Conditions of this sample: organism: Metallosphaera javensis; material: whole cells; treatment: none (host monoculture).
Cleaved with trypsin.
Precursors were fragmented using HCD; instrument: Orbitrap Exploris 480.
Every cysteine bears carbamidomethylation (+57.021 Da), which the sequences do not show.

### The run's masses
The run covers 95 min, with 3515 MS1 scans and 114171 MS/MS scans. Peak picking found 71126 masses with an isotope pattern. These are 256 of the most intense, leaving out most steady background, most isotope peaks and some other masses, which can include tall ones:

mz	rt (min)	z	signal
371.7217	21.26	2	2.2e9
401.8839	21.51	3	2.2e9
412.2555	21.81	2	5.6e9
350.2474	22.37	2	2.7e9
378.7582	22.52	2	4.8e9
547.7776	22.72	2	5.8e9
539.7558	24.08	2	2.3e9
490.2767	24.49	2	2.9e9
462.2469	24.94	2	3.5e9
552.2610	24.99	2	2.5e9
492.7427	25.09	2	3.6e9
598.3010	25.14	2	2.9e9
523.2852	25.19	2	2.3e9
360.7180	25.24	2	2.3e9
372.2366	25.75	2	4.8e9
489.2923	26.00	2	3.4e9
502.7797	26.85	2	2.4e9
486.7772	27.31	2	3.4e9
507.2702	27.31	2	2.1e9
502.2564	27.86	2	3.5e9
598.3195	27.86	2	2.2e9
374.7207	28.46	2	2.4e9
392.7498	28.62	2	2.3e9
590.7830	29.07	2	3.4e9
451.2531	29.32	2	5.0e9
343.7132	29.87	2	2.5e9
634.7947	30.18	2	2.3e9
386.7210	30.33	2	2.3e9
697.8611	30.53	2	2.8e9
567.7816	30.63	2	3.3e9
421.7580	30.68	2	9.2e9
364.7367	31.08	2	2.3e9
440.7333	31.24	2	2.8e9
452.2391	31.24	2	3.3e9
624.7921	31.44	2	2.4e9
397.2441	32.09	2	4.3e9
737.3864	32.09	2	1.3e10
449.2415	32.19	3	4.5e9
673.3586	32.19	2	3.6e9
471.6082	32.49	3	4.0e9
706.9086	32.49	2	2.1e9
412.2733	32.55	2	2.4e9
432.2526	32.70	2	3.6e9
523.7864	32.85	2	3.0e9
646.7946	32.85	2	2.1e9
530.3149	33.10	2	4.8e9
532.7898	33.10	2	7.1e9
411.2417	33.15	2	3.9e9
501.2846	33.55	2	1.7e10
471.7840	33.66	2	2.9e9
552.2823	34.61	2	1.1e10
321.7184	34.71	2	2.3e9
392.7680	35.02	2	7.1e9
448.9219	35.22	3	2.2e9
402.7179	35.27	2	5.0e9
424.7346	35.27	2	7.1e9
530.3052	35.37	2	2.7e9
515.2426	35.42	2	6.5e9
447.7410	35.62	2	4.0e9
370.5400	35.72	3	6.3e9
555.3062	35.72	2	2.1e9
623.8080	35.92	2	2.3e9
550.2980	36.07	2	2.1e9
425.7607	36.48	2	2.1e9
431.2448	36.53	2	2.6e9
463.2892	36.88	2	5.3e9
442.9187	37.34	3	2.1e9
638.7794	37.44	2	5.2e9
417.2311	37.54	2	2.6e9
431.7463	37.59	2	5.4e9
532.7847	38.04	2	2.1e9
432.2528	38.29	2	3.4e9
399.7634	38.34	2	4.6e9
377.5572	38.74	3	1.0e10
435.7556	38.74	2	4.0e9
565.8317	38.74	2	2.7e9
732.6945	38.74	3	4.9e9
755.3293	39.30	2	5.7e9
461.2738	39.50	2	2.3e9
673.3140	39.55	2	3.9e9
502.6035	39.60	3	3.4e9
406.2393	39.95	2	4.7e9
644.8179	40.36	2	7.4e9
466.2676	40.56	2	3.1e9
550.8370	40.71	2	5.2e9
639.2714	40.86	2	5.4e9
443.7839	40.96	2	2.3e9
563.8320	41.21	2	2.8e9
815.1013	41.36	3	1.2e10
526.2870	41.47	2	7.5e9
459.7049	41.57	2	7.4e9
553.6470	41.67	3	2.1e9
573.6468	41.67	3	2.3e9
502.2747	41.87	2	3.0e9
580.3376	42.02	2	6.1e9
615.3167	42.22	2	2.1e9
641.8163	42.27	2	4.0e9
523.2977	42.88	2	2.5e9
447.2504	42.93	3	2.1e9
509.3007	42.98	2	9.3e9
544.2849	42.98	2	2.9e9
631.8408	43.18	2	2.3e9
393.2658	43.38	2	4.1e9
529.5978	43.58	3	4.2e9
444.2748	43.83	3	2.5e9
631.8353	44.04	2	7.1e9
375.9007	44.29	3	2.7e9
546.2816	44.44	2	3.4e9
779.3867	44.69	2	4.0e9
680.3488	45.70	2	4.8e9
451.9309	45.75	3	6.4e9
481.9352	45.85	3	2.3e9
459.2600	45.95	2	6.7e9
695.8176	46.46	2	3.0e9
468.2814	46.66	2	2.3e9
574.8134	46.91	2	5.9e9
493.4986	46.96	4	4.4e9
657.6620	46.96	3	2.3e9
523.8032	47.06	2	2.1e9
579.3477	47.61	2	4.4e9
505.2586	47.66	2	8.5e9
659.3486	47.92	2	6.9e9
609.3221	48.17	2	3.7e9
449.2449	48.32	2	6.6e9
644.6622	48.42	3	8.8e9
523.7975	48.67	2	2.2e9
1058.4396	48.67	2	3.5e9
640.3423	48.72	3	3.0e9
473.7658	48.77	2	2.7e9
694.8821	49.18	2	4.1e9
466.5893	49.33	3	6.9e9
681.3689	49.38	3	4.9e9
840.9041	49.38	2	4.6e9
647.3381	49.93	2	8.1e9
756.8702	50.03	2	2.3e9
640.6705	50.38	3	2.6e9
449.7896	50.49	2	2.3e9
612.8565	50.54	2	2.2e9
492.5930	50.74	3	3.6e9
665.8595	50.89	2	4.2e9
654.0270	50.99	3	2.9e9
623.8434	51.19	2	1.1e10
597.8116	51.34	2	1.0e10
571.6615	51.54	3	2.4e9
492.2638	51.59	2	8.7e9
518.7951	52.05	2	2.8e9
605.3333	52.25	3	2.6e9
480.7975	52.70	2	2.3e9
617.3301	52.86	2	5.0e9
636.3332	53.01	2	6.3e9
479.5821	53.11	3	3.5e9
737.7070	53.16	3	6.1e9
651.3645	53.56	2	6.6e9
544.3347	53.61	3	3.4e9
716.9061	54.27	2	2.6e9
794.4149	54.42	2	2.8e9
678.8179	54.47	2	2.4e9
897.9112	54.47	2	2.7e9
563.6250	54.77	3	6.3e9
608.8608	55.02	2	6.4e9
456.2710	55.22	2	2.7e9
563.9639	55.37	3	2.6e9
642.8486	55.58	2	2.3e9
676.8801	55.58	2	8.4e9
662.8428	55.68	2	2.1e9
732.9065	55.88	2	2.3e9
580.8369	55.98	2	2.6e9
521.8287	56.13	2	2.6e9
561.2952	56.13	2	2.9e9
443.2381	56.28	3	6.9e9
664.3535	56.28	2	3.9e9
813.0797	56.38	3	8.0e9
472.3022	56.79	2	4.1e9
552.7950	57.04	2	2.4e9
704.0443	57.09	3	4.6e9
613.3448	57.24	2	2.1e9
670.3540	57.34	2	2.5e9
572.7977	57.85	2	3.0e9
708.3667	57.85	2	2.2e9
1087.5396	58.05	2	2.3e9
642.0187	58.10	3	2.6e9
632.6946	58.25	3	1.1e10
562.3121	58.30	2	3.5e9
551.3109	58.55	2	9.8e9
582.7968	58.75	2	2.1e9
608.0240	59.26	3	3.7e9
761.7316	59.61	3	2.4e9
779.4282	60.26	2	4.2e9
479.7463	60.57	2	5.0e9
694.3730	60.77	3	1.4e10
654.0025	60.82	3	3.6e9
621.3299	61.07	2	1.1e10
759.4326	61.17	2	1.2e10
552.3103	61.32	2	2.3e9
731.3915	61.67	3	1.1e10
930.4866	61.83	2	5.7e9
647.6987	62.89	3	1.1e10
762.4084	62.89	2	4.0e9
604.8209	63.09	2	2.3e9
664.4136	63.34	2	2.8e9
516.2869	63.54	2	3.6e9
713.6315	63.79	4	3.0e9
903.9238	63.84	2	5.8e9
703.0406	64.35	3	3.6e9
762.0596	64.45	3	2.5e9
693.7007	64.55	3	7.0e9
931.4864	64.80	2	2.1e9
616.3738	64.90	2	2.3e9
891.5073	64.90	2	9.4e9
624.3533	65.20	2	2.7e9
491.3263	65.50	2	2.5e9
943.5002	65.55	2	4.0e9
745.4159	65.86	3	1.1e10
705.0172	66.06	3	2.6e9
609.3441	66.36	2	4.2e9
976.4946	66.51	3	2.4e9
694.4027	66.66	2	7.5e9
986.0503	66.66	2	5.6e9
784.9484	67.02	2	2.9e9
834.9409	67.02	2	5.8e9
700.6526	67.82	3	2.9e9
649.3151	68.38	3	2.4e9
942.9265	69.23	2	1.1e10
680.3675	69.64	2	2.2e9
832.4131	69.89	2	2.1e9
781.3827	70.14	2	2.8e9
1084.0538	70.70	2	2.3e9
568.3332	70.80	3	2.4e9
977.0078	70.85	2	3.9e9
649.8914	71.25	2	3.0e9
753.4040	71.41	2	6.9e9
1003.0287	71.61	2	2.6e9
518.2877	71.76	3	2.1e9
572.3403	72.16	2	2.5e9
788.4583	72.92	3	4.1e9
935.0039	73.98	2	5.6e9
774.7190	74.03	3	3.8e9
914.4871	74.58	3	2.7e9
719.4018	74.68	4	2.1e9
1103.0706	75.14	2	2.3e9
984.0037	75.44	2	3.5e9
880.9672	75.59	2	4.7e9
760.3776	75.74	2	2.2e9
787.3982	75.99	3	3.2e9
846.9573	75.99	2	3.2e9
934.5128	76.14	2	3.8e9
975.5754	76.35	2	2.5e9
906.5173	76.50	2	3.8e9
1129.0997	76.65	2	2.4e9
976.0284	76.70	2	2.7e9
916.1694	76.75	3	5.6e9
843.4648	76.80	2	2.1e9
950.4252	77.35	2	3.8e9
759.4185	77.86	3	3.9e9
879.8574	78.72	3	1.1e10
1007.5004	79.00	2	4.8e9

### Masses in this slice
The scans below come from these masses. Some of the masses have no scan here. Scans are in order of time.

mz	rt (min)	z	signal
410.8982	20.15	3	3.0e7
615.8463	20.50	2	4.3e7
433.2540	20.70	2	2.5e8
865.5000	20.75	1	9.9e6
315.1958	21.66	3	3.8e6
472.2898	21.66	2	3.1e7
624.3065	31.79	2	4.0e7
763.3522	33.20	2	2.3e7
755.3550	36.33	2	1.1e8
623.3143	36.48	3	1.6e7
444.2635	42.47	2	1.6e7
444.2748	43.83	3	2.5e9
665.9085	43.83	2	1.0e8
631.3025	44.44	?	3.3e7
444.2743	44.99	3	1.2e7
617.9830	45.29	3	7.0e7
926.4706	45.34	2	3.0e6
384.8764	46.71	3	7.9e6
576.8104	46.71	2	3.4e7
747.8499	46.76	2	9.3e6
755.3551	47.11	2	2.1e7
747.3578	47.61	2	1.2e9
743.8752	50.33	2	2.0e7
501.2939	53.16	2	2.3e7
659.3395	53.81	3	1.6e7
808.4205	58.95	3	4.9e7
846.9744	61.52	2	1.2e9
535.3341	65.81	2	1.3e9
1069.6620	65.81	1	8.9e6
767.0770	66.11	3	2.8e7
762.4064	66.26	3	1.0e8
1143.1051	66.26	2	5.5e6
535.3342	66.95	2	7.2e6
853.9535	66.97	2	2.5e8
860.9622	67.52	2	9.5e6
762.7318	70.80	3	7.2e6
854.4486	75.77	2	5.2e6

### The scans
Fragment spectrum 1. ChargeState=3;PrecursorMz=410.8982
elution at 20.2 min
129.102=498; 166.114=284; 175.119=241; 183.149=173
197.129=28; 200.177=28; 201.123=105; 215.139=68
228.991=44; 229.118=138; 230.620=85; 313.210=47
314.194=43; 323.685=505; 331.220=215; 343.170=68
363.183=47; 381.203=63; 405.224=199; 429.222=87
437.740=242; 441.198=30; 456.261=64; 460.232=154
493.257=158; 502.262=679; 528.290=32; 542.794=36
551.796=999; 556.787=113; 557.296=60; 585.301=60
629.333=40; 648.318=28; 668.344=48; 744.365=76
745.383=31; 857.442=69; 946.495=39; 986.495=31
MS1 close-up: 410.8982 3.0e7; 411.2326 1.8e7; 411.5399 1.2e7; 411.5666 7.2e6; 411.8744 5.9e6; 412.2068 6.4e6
ID: KVELDTVDRR [0.99]
Fragment assignments: 166.114 (y2++); 175.119 (y1); 200.177 (a2); 201.123 (int(TV)); 229.118 (int(VE)); 313.210 (y2-H2O); 314.194 (y2-NH3); 323.685 (y5++); 331.220 (y2); 381.203 (y6++); 405.224 (precursor-NH3+++); 429.222 (y3-NH3); 437.740 (y7++); 493.257 (y8-H2O++); 502.262 (y8++); 528.290 (y4-NH3); 542.794 (y9-H2O++); 551.796 (y9++); 629.333 (y5-NH3); 744.365 (y6-NH3); 857.442 (y7-NH3); 986.495 (y8-NH3)

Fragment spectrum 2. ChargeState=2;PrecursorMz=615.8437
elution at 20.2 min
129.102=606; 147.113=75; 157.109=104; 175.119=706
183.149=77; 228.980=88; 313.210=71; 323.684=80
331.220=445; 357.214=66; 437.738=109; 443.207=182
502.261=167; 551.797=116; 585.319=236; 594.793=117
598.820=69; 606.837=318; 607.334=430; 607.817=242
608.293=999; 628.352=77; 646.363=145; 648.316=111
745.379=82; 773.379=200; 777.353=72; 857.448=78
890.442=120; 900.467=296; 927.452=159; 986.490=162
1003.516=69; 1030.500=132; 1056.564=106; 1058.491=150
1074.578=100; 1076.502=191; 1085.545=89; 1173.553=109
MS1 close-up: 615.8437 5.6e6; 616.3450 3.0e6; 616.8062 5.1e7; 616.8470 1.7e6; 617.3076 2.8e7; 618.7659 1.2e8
Same neutral mass as scan 1, at another charge and at about the same time. Recurring here: that scan's y1, y2, y5++, y7++, y8++ and y9++.
ID: KVELDTVDRR [0.99]
Fragment assignments: 157.109 (y1-H2O); 175.119 (y1); 313.210 (y2-H2O); 323.684 (y5++); 331.220 (y2); 357.214 (b3); 437.738 (y7++); 502.261 (y8++); 551.797 (y9++); 585.319 (b5); 606.837 (precursor-H2O++); 607.334 (precursor-NH3++); 628.352 (y5-H2O); 646.363 (y5); 857.448 (y7-NH3); 900.467 (b8); 986.490 (y8-NH3); 1003.516 (y8); 1056.564 (b9); 1085.545 (y9-NH3)

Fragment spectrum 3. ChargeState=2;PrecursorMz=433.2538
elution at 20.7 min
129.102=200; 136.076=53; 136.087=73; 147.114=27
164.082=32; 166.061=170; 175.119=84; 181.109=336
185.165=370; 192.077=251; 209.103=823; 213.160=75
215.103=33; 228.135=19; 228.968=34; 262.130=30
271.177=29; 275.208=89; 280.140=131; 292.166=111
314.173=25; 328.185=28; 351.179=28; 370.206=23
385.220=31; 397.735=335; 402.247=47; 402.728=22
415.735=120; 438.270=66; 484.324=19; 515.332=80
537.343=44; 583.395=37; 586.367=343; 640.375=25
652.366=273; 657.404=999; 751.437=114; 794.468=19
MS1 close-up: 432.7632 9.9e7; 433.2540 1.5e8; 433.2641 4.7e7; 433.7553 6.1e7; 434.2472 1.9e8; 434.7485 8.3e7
ID: AHAALNLR [0.99]
Fragment assignments: 175.119 (y1); 181.109 (a2); 209.103 (b2); 228.135 (int(LN)); 262.130 (b3-H2O); 271.177 (y2-NH3); 280.140 (b3); 351.179 (b4); 370.206 (int(AALN)); 385.220 (y3-NH3); 397.735 (y7++); 402.247 (y3); 515.332 (y4); 586.367 (y5); 640.375 (y6-NH3); 657.404 (y6); 794.468 (y7)

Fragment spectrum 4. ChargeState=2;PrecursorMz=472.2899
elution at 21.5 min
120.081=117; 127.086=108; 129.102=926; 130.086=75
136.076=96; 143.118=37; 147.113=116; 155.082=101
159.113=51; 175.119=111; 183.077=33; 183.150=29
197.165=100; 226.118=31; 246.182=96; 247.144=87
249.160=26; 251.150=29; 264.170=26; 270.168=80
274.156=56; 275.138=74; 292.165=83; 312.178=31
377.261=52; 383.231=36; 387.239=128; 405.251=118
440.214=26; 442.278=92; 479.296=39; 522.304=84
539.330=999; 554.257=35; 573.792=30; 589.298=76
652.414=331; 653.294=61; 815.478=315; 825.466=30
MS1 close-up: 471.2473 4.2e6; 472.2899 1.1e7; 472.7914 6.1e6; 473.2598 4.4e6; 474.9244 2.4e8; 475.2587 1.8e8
ID: KYIPPVAR [0.99]
Fragment assignments: 136.076 (imm Y); 175.119 (y1); 264.170 (a2); 270.168 (y5++); 274.156 (b2-H2O); 275.138 (b2-NH3); 292.165 (b2); 387.239 (b3-H2O); 405.251 (b3); 442.278 (y4); 522.304 (y5-NH3); 539.330 (y5); 652.414 (y6); 815.478 (y7)

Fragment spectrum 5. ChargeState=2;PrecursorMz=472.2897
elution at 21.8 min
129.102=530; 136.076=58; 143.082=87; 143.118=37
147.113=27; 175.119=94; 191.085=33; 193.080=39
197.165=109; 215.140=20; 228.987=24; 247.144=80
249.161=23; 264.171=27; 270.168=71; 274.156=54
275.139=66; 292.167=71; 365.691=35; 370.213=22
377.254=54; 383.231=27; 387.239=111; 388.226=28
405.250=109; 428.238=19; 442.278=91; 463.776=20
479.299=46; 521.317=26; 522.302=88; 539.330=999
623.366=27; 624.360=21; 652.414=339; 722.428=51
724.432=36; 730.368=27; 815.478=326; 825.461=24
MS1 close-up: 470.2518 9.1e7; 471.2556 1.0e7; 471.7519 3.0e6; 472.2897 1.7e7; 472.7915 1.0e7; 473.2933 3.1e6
Same precursor as scan 4 and at about the same time. Shared peaks include that scan's b2, b3, y1, y4, y5, y5++, y6 and y7.
ID: KYIPPVAR [0.99]
Fragment assignments: 136.076 (imm Y); 175.119 (y1); 264.171 (a2); 270.168 (y5++); 274.156 (b2-H2O); 275.139 (b2-NH3); 292.167 (b2); 377.254 (a3); 387.239 (b3-H2O); 388.226 (b3-NH3); 405.250 (b3); 442.278 (y4); 463.776 (precursor-NH3++); 522.302 (y5-NH3); 539.330 (y5); 652.414 (y6); 815.478 (y7)

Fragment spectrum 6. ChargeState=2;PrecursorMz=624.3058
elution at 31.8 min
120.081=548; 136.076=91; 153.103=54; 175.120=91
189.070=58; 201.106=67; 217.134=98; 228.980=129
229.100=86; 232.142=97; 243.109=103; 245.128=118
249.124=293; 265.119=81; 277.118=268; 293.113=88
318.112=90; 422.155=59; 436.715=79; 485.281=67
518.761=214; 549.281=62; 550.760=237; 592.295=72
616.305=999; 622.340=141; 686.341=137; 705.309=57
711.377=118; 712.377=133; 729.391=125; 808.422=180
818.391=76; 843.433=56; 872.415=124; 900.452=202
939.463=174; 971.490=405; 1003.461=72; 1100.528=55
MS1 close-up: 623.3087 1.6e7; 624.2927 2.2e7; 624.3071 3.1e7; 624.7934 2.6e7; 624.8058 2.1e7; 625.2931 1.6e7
ID: FEAGNIPTGEGR [0.99]
Fragment assignments: 120.081 (imm F); 175.120 (y1); 232.142 (y2); 243.109 (int(AGN)); 249.124 (a2); 277.118 (b2); 616.305 (y6); 711.377 (y7-H2O); 729.391 (y7); 843.433 (y8); 900.452 (y9); 971.490 (y10); 1100.528 (y11)

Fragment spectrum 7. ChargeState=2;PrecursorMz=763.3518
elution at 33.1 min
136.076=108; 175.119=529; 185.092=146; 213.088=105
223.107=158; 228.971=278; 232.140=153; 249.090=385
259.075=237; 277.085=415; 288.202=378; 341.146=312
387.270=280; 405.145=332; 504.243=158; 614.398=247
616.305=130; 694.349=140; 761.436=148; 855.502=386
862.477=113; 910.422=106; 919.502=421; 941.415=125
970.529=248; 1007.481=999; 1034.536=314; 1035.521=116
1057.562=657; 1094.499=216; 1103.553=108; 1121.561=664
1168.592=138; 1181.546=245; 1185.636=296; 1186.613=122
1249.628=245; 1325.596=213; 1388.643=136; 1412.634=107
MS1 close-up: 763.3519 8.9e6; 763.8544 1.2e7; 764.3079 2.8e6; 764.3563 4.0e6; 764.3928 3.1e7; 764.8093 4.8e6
ID: M[Oxidation]EQSDGTM[Oxidation]NLVLR [0.99]
Fragment assignments: 175.119 (y1); 213.088 (b2-CH4SO); 249.090 (a2); 259.075 (b2-H2O); 277.085 (b2); 288.202 (y2); 341.146 (b3-CH4SO); 387.270 (y3); 405.145 (b3); 614.398 (y5); 616.305 (y11-H2O++); 761.436 (y6); 855.502 (y8-CH4SO); 862.477 (y7); 919.502 (y8); 970.529 (y9-CH4SO); 1034.536 (y9); 1057.562 (y10-CH4SO); 1103.553 (y10-H2O); 1121.561 (y10); 1249.628 (y11)

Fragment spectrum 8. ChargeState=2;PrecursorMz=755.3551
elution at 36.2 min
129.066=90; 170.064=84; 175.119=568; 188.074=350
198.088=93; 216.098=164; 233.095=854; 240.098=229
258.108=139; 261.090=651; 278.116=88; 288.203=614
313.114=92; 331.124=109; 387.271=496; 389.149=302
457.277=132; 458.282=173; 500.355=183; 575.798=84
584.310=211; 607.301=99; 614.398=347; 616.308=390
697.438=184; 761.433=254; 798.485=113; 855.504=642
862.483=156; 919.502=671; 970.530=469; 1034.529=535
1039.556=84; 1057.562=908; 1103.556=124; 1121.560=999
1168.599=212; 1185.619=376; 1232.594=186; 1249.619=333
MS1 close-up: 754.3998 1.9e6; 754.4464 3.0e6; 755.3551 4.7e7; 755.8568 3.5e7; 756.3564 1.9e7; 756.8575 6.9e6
Compared with scan 7, the neutral mass is about 15.99 Da lighter. Recurring here: scan 7's y3, y5, y6, y7, y8, y9, y10 and y11. Shifted by that mass: scan 7's b2 to 261.090, b3 to 389.149.
ID: MEQSDGTM[Oxidation]NLVLR [0.99]
Fragment assignments: 175.119 (y1); 198.088 (int(QS-H2O)); 216.098 (int(QS)); 233.095 (a2); 240.098 (int(EQ-H2O)); 258.108 (int(EQ)); 261.090 (b2); 288.203 (y2); 313.114 (int(QSD-H2O)); 331.124 (int(QSD)); 387.271 (y3); 389.149 (b3); 500.355 (y4); 614.398 (y5); 616.308 (y11-H2O++); 697.438 (y6-CH4SO); 761.433 (y6); 798.485 (y7-CH4SO); 855.504 (y8-CH4SO); 862.483 (y7); 919.502 (y8); 970.530 (y9-CH4SO); 1034.529 (y9); 1057.562 (y10-CH4SO); 1103.556 (y10-H2O); 1121.560 (y10); 1185.619 (y11-CH4SO); 1232.594 (y11-NH3); 1249.619 (y11)

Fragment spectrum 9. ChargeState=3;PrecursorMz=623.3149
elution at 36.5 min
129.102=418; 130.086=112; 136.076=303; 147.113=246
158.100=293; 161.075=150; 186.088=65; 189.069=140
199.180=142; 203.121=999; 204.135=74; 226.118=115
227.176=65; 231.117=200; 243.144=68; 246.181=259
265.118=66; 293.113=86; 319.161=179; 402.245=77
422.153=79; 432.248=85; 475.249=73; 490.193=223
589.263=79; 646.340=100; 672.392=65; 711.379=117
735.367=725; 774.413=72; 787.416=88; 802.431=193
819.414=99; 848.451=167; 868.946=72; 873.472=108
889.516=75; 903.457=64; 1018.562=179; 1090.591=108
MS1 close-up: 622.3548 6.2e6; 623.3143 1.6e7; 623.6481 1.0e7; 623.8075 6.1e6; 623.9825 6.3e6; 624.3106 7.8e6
ID: MVEM[Oxidation]TGINKLPYNDVK [0.99]
Fragment assignments: 129.102 (y1-H2O); 130.086 (y1-NH3); 136.076 (imm Y); 147.113 (y1); 203.121 (a2); 231.117 (b2); 243.144 (int(NK)); 246.181 (y2); 475.249 (y4); 490.193 (int(PYND)); 589.263 (int(PYNDV)); 735.367 (y6); 787.416 (y14-CH4SO++); 819.414 (y14++); 848.451 (y7); 868.946 (y15++); 1090.591 (y9)

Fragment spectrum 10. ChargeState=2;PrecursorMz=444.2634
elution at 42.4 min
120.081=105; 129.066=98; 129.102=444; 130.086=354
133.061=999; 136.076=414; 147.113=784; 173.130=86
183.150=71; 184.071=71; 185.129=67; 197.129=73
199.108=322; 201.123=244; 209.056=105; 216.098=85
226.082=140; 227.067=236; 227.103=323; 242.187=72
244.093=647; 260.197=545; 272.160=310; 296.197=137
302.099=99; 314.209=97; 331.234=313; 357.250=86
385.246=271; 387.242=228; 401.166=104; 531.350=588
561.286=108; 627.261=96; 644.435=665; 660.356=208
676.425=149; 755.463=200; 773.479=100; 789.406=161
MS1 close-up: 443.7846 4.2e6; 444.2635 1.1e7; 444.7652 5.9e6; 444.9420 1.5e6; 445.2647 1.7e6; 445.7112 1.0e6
ID: DQLSLAIK [0.85]
Fragment assignments: 129.102 (y1-H2O); 130.086 (y1-NH3); 147.113 (y1); 173.130 (int(LS-CO)); 185.129 (int(LA)); 201.123 (int(LS)); 216.098 (a2); 226.082 (b2-H2O); 227.067 (b2-NH3); 242.187 (y2-H2O); 244.093 (b2); 260.197 (y2); 272.160 (int(SLA)); 314.209 (y3-NH3); 331.234 (y3); 385.246 (int(LSLA)); 531.350 (y5); 644.435 (y6); 755.463 (y7-NH3)

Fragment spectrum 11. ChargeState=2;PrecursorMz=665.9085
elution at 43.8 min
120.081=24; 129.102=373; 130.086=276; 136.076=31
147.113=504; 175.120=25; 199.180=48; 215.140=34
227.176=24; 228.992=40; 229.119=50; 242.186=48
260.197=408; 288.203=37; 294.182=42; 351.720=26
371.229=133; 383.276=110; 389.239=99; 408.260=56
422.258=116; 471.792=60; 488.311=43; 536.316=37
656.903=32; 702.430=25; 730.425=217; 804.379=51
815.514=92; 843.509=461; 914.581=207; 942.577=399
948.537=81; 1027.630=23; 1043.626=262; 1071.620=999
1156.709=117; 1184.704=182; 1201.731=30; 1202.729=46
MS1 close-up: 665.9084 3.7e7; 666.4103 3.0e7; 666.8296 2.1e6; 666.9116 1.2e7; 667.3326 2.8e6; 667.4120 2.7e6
ID: ILRPSYLVELK [0.99]
Fragment assignments: 129.102 (y1-H2O); 130.086 (y1-NH3); 136.076 (imm Y); 147.113 (y1); 199.180 (a2); 227.176 (b2); 229.119 (int(VE)); 242.186 (y2-H2O); 260.197 (y2); 371.229 (y3-H2O); 383.276 (b3); 389.239 (y3); 422.258 (b7++); 471.792 (b8++); 488.311 (y4); 536.316 (b9++); 656.903 (precursor-H2O++); 702.430 (a6); 730.425 (b6); 815.514 (a7); 843.509 (b7); 914.581 (a8); 942.577 (b8); 948.537 (y8); 1043.626 (a9); 1071.620 (b9); 1156.709 (a10); 1184.704 (b10)

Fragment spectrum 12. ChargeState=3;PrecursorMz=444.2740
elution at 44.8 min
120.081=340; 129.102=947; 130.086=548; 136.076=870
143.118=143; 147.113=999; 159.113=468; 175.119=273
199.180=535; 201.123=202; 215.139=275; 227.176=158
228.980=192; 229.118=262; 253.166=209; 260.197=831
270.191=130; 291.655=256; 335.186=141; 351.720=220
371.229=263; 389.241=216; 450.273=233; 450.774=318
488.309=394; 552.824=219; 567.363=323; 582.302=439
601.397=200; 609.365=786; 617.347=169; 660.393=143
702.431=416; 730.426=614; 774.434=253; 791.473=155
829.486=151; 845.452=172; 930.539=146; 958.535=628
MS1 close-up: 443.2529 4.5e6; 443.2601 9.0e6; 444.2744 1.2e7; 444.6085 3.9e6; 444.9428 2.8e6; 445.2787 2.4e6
Same neutral mass as scan 11, at another charge. The peaks in common include that scan's b2, b6, y1, y2, y3 and y4.
ID: ILRPSYLVELK [0.99]
Fragment assignments: 129.102 (y1-H2O); 130.086 (y1-NH3); 136.076 (imm Y); 147.113 (y1); 199.180 (a2); 201.123 (int(VE-CO)); 227.176 (b2); 229.118 (int(VE)); 260.197 (y2); 270.191 (int(LR)); 371.229 (y3-H2O); 389.241 (y3); 488.309 (y4); 552.824 (y9++); 567.363 (b5); 601.397 (y5); 609.365 (y10++); 702.431 (a6); 730.426 (b6); 930.539 (y8-H2O)

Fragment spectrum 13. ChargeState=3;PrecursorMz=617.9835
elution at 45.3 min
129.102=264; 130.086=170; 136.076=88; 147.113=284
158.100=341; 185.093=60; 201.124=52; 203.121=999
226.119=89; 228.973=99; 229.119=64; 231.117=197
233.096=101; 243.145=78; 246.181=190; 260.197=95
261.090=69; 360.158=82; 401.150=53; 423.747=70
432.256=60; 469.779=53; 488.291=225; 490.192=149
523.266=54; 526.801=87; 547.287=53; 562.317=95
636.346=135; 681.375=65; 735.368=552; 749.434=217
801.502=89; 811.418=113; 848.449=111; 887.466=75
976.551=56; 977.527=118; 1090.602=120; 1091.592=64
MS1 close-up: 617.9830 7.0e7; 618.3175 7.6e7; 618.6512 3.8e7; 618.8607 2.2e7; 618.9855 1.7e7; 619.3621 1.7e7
Compared with scan 9, the neutral mass is about 15.99 Da lighter. The peaks in common include scan 9's b2, y1, y2, y6, y7 and y9. Moved by the same mass, divided by the ion's charge: that scan's y14++ to 811.418.
ID: MVEMTGINKLPYNDVK [0.99]
Fragment assignments: 129.102 (y1-H2O); 130.086 (y1-NH3); 136.076 (imm Y); 147.113 (y1); 201.124 (int(VE-CO)); 203.121 (a2); 229.119 (int(VE)); 231.117 (b2); 233.096 (int(MT)); 243.145 (int(NK)); 246.181 (y2); 261.090 (int(EM)); 360.158 (b3); 490.192 (int(PYND)); 681.375 (y12++); 735.368 (y6); 811.418 (y14++); 848.449 (y7); 976.551 (y8); 1090.602 (y9)

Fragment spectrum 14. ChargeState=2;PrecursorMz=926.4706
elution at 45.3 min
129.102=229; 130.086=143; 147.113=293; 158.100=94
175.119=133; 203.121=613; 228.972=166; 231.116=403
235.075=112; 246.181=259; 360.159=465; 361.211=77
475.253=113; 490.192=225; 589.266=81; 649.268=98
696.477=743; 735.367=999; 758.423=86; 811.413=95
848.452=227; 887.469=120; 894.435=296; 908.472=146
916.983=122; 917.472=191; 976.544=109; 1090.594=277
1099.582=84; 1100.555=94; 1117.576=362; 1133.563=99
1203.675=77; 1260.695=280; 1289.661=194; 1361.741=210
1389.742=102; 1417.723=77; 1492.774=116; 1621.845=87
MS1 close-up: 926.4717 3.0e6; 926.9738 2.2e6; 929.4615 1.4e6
The same neutral mass as scan 13, at another charge and at about the same time. Recurring here: that scan's b3, y1, y2, y6, y7, y8, y9 and y14++.
ID: MVEMTGINKLPYNDVK [0.99]
Fragment assignments: 129.102 (y1-H2O); 130.086 (y1-NH3); 147.113 (y1); 203.121 (a2); 231.116 (b2); 246.181 (y2); 360.159 (b3); 361.211 (y3); 475.253 (y4); 490.192 (int(PYND)); 589.266 (int(PYNDV)); 649.268 (b6); 735.367 (y6); 811.413 (y14++); 848.452 (y7); 917.472 (precursor-H2O++); 976.544 (y8); 1090.594 (y9); 1100.555 (b10-NH3); 1117.576 (b10); 1203.675 (y10); 1260.695 (y11); 1361.741 (y12); 1492.774 (y13)

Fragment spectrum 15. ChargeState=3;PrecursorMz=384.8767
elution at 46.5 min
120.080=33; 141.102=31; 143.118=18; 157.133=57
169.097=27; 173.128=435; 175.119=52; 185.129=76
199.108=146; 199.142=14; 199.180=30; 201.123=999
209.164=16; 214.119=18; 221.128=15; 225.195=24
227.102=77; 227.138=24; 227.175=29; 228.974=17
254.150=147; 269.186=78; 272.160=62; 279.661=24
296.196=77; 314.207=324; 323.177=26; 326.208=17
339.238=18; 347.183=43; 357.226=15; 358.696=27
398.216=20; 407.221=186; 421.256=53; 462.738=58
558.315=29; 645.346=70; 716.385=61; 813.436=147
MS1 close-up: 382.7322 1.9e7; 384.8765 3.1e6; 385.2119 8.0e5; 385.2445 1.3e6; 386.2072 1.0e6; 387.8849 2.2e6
ID: IPEPASHFVR [0.99]
Fragment assignments: 120.080 (imm F); 175.119 (y1); 279.661 (y4++); 323.177 (y5++); 347.183 (y9+++); 358.696 (y6++); 398.216 (y7-H2O++); 407.221 (y7++); 421.256 (y3); 462.738 (y8-H2O++); 558.315 (y4); 645.346 (y5); 716.385 (y6); 813.436 (y7)

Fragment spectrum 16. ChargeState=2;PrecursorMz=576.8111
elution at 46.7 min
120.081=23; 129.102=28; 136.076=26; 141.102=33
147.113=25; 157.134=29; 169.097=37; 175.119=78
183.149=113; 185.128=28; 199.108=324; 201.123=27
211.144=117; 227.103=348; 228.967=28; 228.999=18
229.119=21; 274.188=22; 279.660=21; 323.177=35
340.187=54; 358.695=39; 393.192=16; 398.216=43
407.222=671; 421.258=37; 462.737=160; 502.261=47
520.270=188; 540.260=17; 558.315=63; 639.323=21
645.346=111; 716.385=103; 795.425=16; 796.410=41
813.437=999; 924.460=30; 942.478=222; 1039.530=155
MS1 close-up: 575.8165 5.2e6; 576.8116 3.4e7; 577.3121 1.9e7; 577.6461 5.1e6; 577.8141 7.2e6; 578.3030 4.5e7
Same neutral mass as scan 15, in a different charge state and at about the same time. Shared peaks include that scan's y3, y4, y5, y5++, y6, y6++, y7 and y7++.
ID: IPEPASHFVR [0.99]
Fragment assignments: 120.081 (imm F); 141.102 (int(PA-CO)); 169.097 (int(PA)); 175.119 (y1); 183.149 (a2); 199.108 (int(PE-CO)); 211.144 (b2); 227.103 (int(PE)); 274.188 (y2); 323.177 (y5++); 340.187 (b3); 358.695 (y6++); 398.216 (y7-H2O++); 407.222 (y7++); 421.258 (y3); 462.737 (y8-H2O++); 520.270 (y9++); 540.260 (int(PASHF)); 558.315 (y4); 639.323 (int(PASHFV)); 645.346 (y5); 716.385 (y6); 795.425 (y7-H2O); 796.410 (y7-NH3); 813.437 (y7); 942.478 (y8); 1039.530 (y9)

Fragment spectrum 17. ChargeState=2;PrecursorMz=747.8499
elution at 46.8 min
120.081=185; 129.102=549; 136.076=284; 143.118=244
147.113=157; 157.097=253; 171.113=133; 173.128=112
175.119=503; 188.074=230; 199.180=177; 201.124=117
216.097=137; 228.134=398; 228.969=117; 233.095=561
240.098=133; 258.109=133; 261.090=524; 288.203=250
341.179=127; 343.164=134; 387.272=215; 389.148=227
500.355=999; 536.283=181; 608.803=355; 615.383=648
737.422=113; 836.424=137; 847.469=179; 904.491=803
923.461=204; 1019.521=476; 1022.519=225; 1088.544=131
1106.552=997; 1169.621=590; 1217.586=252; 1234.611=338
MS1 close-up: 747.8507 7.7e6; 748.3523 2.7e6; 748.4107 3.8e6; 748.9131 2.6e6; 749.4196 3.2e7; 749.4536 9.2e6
Relative to scan 8, this peptide measures about 15.01 Da lighter. The peaks in common include that scan's b2, b3, y1, y2, y3 and y4. Shifted by that mass: that scan's y7 to 847.469, y8 to 904.491, y9 to 1019.521, y10 to 1106.552, y11 to 1234.611.
ID: MEQSDGTMN[Deamidated]LVLR [0.99]
Fragment assignments: 175.119 (y1); 216.097 (int(QS)); 233.095 (a2); 240.098 (int(EQ-H2O)); 258.109 (int(EQ)); 261.090 (b2); 288.203 (y2); 387.272 (y3); 389.148 (b3); 500.355 (y4); 608.803 (y11-H2O++); 615.383 (y5); 847.469 (y7); 904.491 (y8); 1019.521 (y9); 1088.544 (y10-H2O); 1106.552 (y10); 1217.586 (y11-NH3); 1234.611 (y11)

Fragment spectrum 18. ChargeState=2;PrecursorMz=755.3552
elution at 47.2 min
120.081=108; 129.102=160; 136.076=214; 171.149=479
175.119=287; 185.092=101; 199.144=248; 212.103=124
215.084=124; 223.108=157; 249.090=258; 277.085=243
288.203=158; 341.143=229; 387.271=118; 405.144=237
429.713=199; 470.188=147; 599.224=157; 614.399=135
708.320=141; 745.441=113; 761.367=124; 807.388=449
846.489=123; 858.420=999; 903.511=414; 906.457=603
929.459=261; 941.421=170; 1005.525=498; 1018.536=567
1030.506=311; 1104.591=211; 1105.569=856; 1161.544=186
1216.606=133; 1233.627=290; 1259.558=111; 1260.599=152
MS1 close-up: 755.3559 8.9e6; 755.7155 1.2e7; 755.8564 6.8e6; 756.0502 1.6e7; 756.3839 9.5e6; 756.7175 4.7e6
Same precursor as scan 8, but 11 min later. A modification may sit on another residue here, which would move the fragments between the two sites. Recurring here: that scan's y1, y2, y3 and y5.
ID: M[Oxidation]EQSDGTMNLVLR [0.99]
Fragment assignments: 175.119 (y1); 249.090 (a2); 277.085 (b2); 288.203 (y2); 341.143 (b3-CH4SO); 387.271 (y3); 405.144 (b3); 614.399 (y5); 745.441 (y6); 846.489 (y7); 903.511 (y8); 1018.536 (y9); 1105.569 (y10); 1216.606 (y11-NH3); 1233.627 (y11)
Looks chimeric with: VVYSDKDVVVMTAPNEEELK (3+, m/z 755.72): 199.144 (b2); 761.367 (y6); 807.388 (b7); 858.420 (y7); 906.457 (b8); 929.459 (y8); 1005.525 (b9); 1030.506 (y9); 1104.591 (b10); 1161.544 (y10)

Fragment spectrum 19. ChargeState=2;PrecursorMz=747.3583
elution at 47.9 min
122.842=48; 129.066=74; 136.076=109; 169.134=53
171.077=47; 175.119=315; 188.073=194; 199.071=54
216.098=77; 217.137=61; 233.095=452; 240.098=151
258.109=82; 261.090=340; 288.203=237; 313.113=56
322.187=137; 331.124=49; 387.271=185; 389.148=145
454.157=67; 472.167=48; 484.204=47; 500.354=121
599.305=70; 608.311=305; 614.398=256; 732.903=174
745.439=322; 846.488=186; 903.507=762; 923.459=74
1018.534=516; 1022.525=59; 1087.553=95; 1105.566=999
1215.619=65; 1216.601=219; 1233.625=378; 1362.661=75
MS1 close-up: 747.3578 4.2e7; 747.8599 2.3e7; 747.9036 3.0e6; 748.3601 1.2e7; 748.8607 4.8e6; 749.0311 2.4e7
Compared with scan 17, this peptide measures about 0.98 Da lighter. Shared peaks include that scan's b2, b3, y1, y2, y3 and y4. Moved by the same mass: scan 17's y5 to 614.398, y7 to 846.488, y8 to 903.507, y9 to 1018.534, y10 to 1105.566.
ID: MEQSDGTMNLVLR [0.99]
Fragment assignments: 175.119 (y1); 216.098 (int(QS)); 233.095 (a2); 240.098 (int(EQ-H2O)); 258.109 (int(EQ)); 261.090 (b2); 288.203 (y2); 313.113 (int(QSD-H2O)); 331.124 (int(QSD)); 387.271 (y3); 389.148 (b3); 500.354 (y4); 608.311 (y11-H2O++); 614.398 (y5); 745.439 (y6); 846.488 (y7); 903.507 (y8); 1018.534 (y9); 1087.553 (y10-H2O); 1105.566 (y10); 1215.619 (y11-H2O); 1216.601 (y11-NH3); 1233.625 (y11); 1362.661 (y12)

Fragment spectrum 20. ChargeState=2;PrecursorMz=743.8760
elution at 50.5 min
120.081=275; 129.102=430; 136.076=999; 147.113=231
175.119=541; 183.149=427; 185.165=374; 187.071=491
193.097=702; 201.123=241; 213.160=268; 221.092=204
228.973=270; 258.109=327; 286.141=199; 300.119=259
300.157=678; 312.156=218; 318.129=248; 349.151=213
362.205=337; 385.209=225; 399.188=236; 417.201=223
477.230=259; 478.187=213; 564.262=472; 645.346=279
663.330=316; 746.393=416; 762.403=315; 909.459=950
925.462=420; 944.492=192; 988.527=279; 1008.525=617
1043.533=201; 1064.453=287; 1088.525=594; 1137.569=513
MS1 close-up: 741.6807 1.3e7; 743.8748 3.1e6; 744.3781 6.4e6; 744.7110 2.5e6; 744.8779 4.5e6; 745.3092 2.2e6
ID: GELVYYVVSDGSAK [0.99]
Fragment assignments: 129.102 (y1-H2O); 136.076 (imm Y); 147.113 (y1); 187.071 (b2); 201.123 (y2-NH3); 300.157 (b3); 362.205 (y4); 477.230 (y5); 564.262 (y6); 663.330 (y7); 762.403 (y8); 925.462 (y9); 1088.525 (y10)

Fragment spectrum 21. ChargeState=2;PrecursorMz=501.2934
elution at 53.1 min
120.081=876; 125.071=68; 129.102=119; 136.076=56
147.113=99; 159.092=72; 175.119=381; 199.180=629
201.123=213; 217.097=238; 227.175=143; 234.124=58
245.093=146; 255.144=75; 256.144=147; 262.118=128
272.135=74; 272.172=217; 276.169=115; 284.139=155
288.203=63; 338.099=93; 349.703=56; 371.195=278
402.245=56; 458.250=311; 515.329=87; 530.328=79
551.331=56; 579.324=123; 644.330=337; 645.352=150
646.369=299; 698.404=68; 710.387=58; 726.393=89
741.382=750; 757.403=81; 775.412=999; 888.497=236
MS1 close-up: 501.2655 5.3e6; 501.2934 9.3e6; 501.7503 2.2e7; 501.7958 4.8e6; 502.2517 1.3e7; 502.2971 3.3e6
ID: IIEMLNLR [0.99]
Fragment assignments: 175.119 (y1); 199.180 (a2); 227.175 (b2); 288.203 (y2); 402.245 (y3); 515.329 (y4); 646.369 (y5); 757.403 (y6-H2O); 775.412 (y6); 888.497 (y7)

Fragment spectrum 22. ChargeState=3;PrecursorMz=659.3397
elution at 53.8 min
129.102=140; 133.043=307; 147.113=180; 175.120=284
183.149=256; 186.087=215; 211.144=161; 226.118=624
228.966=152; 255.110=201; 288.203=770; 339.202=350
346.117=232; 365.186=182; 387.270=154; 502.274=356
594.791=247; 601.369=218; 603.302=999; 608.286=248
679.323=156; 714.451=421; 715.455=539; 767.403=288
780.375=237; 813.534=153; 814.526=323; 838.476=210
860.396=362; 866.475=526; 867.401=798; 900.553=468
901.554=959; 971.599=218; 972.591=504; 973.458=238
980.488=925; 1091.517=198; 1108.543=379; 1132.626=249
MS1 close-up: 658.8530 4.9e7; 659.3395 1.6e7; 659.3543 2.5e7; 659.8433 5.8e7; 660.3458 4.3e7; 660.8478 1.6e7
ID: ERVPDAVVHIYYMDIR [0.90]
Fragment assignments: 175.120 (y1); 288.203 (y2); 502.274 (b9++); 679.323 (y5-H2O); 767.403 (b7); 838.476 (a8); 860.396 (y6); 866.475 (b8)
Looks chimeric with: ANCASVLVDVIR (2+, m/z 658.85): 186.087 (b2); 346.117 (b3); 387.270 (y3); 601.369 (y5); 714.451 (y6); 900.553 (y8)

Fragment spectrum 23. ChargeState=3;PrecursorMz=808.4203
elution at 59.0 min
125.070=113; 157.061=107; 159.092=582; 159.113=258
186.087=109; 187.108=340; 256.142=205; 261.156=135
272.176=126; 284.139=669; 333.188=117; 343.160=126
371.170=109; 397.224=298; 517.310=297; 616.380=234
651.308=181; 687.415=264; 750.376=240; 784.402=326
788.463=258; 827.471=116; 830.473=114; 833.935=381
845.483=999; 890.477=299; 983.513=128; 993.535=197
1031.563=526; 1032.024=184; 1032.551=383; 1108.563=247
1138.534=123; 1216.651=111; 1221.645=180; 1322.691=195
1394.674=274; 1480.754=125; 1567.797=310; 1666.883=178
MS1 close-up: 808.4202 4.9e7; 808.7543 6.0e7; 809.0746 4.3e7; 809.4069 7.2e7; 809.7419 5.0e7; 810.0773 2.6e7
ID: VSSSPWIVSSATLDYAK[Methyl]LNENK [0.65]; else VSSSPWIVSSATLDYAKLNE[Methyl]NK [0.20]
Fragment assignments, taking the likeliest candidate: 159.092 (imm W); 159.113 (a2); 187.108 (b2); 256.142 (int(PW-CO)); 261.156 (y2); 284.139 (int(PW)); 343.160 (b4-H2O); 371.170 (int(SPW)); 397.224 (int(PWI)); 784.402 (y14++); 830.473 (y7); 833.935 (y15++); 890.477 (y16++); 983.513 (y17++); 993.535 (y8); 1108.563 (y9); 1221.645 (y10); 1322.691 (y11); 1480.754 (y13); 1567.797 (y14)

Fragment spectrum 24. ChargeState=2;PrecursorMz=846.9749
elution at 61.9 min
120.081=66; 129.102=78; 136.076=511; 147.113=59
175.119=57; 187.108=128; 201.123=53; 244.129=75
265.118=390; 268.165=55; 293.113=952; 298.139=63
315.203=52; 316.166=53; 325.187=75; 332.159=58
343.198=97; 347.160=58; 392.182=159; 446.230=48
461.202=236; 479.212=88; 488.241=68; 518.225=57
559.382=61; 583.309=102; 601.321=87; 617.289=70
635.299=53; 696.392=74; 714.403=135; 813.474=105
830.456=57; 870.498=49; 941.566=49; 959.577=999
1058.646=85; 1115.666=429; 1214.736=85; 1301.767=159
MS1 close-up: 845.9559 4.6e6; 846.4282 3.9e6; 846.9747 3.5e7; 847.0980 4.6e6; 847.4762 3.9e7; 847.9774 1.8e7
ID: YEVSVGVPTTTSLLVK [0.99]
Fragment assignments: 129.102 (y1-H2O); 136.076 (imm Y); 147.113 (y1); 187.108 (int(VS)); 201.123 (int(SL)); 244.129 (int(SVG)); 265.118 (a2); 293.113 (b2); 343.198 (int(VSVG)); 392.182 (b3); 461.202 (b4-H2O); 479.212 (b4); 559.382 (y5); 601.321 (int(PTTTSL)); 617.289 (b6-H2O); 635.299 (b6); 941.566 (y9-H2O); 959.577 (y9); 1058.646 (y10); 1115.666 (y11); 1214.736 (y12); 1301.767 (y13)

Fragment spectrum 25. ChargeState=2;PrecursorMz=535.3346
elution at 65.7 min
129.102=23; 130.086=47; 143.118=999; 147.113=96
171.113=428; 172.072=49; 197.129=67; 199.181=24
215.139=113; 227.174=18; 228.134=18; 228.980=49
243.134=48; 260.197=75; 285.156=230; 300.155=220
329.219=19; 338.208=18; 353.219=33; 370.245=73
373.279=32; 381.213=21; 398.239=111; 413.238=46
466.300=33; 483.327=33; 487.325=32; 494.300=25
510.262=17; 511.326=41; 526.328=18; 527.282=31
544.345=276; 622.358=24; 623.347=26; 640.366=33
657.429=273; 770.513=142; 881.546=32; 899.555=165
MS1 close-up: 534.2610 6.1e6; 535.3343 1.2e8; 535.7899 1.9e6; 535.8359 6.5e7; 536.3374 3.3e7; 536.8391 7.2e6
ID: GIEILGNLIK [0.99]
Fragment assignments: 129.102 (y1-H2O); 130.086 (y1-NH3); 143.118 (a2); 147.113 (y1); 171.113 (b2); 172.072 (int(GN)); 199.181 (int(IL-CO)); 215.139 (int(IE-CO)); 227.174 (int(IL)); 228.134 (int(NL)); 243.134 (int(IE)); 260.197 (y2); 285.156 (int(LGN)); 300.155 (b3); 329.219 (y6++); 373.279 (y3); 398.239 (int(ILGN)); 413.238 (b4); 487.325 (y4); 526.328 (b5); 544.345 (y5); 657.429 (y6); 770.513 (y7); 881.546 (y8-H2O); 899.555 (y8)

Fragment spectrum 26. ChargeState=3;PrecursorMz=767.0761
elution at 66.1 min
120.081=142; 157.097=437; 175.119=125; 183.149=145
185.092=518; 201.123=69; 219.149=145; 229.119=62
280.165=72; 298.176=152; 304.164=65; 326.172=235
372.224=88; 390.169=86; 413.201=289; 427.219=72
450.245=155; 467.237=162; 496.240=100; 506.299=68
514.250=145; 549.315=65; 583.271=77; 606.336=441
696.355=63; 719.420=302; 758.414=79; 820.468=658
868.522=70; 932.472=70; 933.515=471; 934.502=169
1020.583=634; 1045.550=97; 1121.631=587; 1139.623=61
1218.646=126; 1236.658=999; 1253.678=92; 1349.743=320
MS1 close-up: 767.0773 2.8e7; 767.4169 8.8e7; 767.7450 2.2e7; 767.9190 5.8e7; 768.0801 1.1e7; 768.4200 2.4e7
ID: EVNEVLK[Methyl]ELANIPQDSPVYK [0.20]; else EVNE[Methyl]VLKELANIPQDSPVYK [0.10]; else EVNEVLKE[Methyl]LANIPQDSPVYK [0.05]
Fragment assignments, taking the likeliest candidate: 201.123 (a2); 229.119 (b2); 467.237 (y8++); 506.299 (y4); 1121.631 (b10-H2O); 1139.623 (b10); 1236.658 (b11-NH3); 1253.678 (b11); 1349.743 (b12-NH3)

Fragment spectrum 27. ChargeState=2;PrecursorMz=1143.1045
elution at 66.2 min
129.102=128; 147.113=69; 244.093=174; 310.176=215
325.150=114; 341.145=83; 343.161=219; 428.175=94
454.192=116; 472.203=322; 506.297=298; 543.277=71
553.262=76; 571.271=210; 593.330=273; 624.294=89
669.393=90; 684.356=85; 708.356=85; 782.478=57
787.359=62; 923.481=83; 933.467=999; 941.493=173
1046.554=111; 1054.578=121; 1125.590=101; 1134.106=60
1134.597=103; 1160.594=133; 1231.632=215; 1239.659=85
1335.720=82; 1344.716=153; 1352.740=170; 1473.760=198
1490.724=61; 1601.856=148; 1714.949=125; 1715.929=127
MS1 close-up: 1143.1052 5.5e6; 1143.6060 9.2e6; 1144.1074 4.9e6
ID: EVNEVLKELANIPQDSPVYK [0.99]
Fragment assignments: 129.102 (y1-H2O); 147.113 (y1); 244.093 (int(NE)); 310.176 (y2); 325.150 (b3-H2O); 341.145 (int(PQD)); 343.161 (b3); 428.175 (int(PQDS)); 454.192 (b4-H2O); 472.203 (b4); 506.297 (y4); 543.277 (a5); 553.262 (b5-H2O); 571.271 (b5); 593.330 (y5); 624.294 (int(PQDSPV)); 684.356 (b6); 708.356 (y6); 923.481 (b8-H2O); 933.467 (y8); 941.493 (b8); 1046.554 (y9); 1054.578 (b9); 1134.106 (precursor-H2O++); 1134.597 (precursor-NH3++); 1160.594 (y10); 1231.632 (y11); 1239.659 (b11); 1335.720 (b12-NH3); 1344.716 (y12); 1352.740 (b12); 1473.760 (y13); 1601.856 (y14); 1714.949 (y15)

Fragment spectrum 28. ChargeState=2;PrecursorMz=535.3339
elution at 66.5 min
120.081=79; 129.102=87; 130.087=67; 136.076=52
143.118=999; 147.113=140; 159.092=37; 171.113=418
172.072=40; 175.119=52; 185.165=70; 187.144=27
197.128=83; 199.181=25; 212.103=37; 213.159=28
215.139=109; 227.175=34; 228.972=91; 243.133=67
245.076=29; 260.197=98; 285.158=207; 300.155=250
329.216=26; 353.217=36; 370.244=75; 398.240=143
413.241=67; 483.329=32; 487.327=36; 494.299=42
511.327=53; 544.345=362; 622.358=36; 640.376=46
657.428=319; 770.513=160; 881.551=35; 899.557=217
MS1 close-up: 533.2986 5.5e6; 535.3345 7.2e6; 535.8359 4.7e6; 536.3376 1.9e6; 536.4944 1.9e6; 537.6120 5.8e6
The same precursor as scan 25. Recurring here: scan 25's y1, y2, y4, y5, y6, y6++, y7 and y8.
ID: GIEILGNLIK [0.99]
Fragment assignments: 129.102 (y1-H2O); 130.087 (y1-NH3); 143.118 (a2); 147.113 (y1); 171.113 (b2); 172.072 (int(GN)); 199.181 (int(IL-CO)); 215.139 (int(IE-CO)); 227.175 (int(IL)); 243.133 (int(IE)); 260.197 (y2); 285.158 (int(LGN)); 300.155 (b3); 329.216 (y6++); 398.240 (int(ILGN)); 413.241 (b4); 487.327 (y4); 544.345 (y5); 657.428 (y6); 770.513 (y7); 881.551 (y8-H2O); 899.557 (y8)

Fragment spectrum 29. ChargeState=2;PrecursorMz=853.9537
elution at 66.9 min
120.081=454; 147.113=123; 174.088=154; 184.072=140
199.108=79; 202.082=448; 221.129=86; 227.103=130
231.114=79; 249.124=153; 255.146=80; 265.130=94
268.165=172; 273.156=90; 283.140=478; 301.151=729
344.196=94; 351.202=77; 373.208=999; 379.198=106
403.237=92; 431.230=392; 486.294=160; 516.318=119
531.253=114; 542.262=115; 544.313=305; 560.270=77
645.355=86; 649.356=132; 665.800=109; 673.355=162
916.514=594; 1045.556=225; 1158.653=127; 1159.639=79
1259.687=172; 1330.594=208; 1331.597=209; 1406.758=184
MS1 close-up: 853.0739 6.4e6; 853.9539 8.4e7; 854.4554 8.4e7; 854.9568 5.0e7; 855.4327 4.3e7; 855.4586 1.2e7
ID: NSVFTIEPGIYIPEK [0.99]
Fragment assignments: 120.081 (imm F); 147.113 (y1); 174.088 (a2); 184.072 (b2-H2O); 199.108 (int(EP-CO)); 202.082 (b2); 221.129 (int(FT-CO)); 227.103 (int(EP)); 231.114 (int(FT-H2O)); 249.124 (int(FT)); 268.165 (int(PGI)); 273.156 (a3); 283.140 (b3-H2O); 301.151 (b3); 373.208 (y3); 431.230 (int(PGIY)); 486.294 (y4); 531.253 (b5-H2O); 544.313 (int(PGIYI)); 649.356 (y5); 916.514 (y8); 1045.556 (y9); 1259.687 (y11); 1406.758 (y12)

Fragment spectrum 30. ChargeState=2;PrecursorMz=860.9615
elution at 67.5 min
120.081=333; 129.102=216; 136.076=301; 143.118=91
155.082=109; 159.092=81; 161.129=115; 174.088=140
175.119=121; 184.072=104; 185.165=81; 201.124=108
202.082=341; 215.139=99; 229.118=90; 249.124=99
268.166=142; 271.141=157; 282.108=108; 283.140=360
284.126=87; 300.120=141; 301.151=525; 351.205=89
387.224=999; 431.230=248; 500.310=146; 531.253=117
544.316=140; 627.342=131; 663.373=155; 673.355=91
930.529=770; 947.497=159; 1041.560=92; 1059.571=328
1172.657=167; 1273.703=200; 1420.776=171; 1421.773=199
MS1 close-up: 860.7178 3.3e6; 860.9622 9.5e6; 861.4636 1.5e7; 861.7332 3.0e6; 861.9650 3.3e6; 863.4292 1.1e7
Against scan 29, this peptide measures about 14.02 Da heavier. Recurring here: that scan's b2 and b3. Shifted by that mass: scan 29's y1 to 161.129, y3 to 387.224, y4 to 500.310, y5 to 663.373, y8 to 930.529.
ID: NSVFTIEPGIYIPEK[Methyl] [0.80]; else NSVFTIEPGIYIPE[Methyl]K [0.10]
Fragment assignments, taking the likeliest candidate: 120.081 (imm F); 136.076 (imm Y); 143.118 (y1-H2O); 155.082 (int(PG)); 161.129 (y1); 174.088 (a2); 184.072 (b2-H2O); 202.082 (b2); 215.139 (int(TI)); 249.124 (int(FT)); 268.166 (int(PGI)); 283.140 (b3-H2O); 284.126 (b3-NH3); 301.151 (b3); 387.224 (y3); 431.230 (int(PGIY)); 500.310 (y4); 531.253 (b5-H2O); 544.316 (int(PGIYI)); 663.373 (y5); 930.529 (y8); 1041.560 (y9-H2O); 1059.571 (y9); 1172.657 (y10); 1273.703 (y11); 1420.776 (y12); 1421.773 (y12 isotope)

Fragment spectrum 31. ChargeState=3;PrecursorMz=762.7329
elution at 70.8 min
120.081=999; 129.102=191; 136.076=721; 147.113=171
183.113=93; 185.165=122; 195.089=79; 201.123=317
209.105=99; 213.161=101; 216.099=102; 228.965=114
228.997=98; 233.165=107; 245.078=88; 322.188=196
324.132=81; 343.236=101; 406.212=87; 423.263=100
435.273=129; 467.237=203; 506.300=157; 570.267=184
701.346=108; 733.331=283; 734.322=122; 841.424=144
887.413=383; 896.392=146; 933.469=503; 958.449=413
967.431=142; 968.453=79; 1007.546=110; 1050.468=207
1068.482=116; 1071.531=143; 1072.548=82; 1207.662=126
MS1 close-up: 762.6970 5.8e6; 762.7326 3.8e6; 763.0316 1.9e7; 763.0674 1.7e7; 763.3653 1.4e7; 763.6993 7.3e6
ID: EVN[Deamidated]EVLKELANIPQDSPVYK [0.30]; else EVNEVLKELAN[Deamidated]IPQDSPVYK [0.25]
Fragment assignments, taking the likeliest candidate: 129.102 (y1-H2O); 136.076 (imm Y); 147.113 (y1); 201.123 (a2); 467.237 (y8++); 506.300 (y4); 933.469 (y8)

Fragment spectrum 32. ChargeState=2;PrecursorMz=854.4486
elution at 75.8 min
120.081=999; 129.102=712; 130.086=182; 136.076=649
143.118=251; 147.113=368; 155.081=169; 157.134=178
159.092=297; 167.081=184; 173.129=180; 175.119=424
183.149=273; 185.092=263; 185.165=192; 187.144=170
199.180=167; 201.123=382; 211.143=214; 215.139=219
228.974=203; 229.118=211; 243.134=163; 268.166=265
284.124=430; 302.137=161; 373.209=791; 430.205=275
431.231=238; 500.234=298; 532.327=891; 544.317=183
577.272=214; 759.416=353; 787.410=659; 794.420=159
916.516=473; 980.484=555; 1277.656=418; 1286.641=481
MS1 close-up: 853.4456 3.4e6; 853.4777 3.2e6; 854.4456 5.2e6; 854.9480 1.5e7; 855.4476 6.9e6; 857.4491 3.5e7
Compared with scan 29, the neutral mass is about 0.99 Da heavier. Recurring here: that scan's y1, y3 and y8. Moved by the same mass: that scan's b3 to 302.137.
ID: N[Deamidated]SVFTIEPGIYIPEK [0.50]
Fragment assignments: 120.081 (imm F); 129.102 (y1-H2O); 130.086 (y1-NH3); 136.076 (imm Y); 147.113 (y1); 268.166 (int(PGI)); 284.124 (b3-H2O); 302.137 (b3); 373.209 (y3); 431.231 (int(PGIY)); 544.317 (int(PGIYI)); 916.516 (y8)

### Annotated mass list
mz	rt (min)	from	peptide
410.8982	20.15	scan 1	KVELDTVDRR
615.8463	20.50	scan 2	KVELDTVDRR
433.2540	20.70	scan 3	AHAALNLR
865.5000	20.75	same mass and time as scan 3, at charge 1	AHAALNLR
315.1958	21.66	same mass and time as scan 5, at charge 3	KYIPPVAR
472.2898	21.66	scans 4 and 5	KYIPPVAR
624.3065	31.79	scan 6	FEAGNIPTGEGR
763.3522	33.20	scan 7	M[Oxidation]EQSDGTM[Oxidation]NLVLR
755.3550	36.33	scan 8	MEQSDGTM[Oxidation]NLVLR
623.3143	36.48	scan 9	MVEM[Oxidation]TGINKLPYNDVK
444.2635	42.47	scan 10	DQLSLAIK
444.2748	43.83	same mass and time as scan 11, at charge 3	ILRPSYLVELK
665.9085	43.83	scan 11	ILRPSYLVELK
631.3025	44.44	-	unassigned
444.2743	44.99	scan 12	ILRPSYLVELK
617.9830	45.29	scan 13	MVEMTGINKLPYNDVK
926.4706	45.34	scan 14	MVEMTGINKLPYNDVK
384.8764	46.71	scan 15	IPEPASHFVR
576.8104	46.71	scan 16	IPEPASHFVR
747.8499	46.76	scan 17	MEQSDGTMN[Deamidated]LVLR
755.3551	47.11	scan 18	M[Oxidation]EQSDGTMNLVLR
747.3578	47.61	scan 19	MEQSDGTMNLVLR
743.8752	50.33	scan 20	GELVYYVVSDGSAK
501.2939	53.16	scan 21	IIEMLNLR
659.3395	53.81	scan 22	ERVPDAVVHIYYMDIR
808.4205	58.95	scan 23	VSSSPWIVSSATLDYAK[Methyl]LNENK (site uncertain)
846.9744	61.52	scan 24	YEVSVGVPTTTSLLVK
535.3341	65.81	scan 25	GIEILGNLIK
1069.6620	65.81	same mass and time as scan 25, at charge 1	GIEILGNLIK
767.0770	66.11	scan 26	EVNEVLK[Methyl]ELANIPQDSPVYK (only a guess)
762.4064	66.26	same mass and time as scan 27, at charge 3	EVNEVLKELANIPQDSPVYK
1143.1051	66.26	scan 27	EVNEVLKELANIPQDSPVYK
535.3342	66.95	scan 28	GIEILGNLIK
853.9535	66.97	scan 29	NSVFTIEPGIYIPEK
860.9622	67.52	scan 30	NSVFTIEPGIYIPEK[Methyl] (site uncertain)
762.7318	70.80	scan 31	EVN[Deamidated]EVLKELANIPQDSPVYK (only a guess)
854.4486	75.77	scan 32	N[Deamidated]SVFTIEPGIYIPEK (uncertain)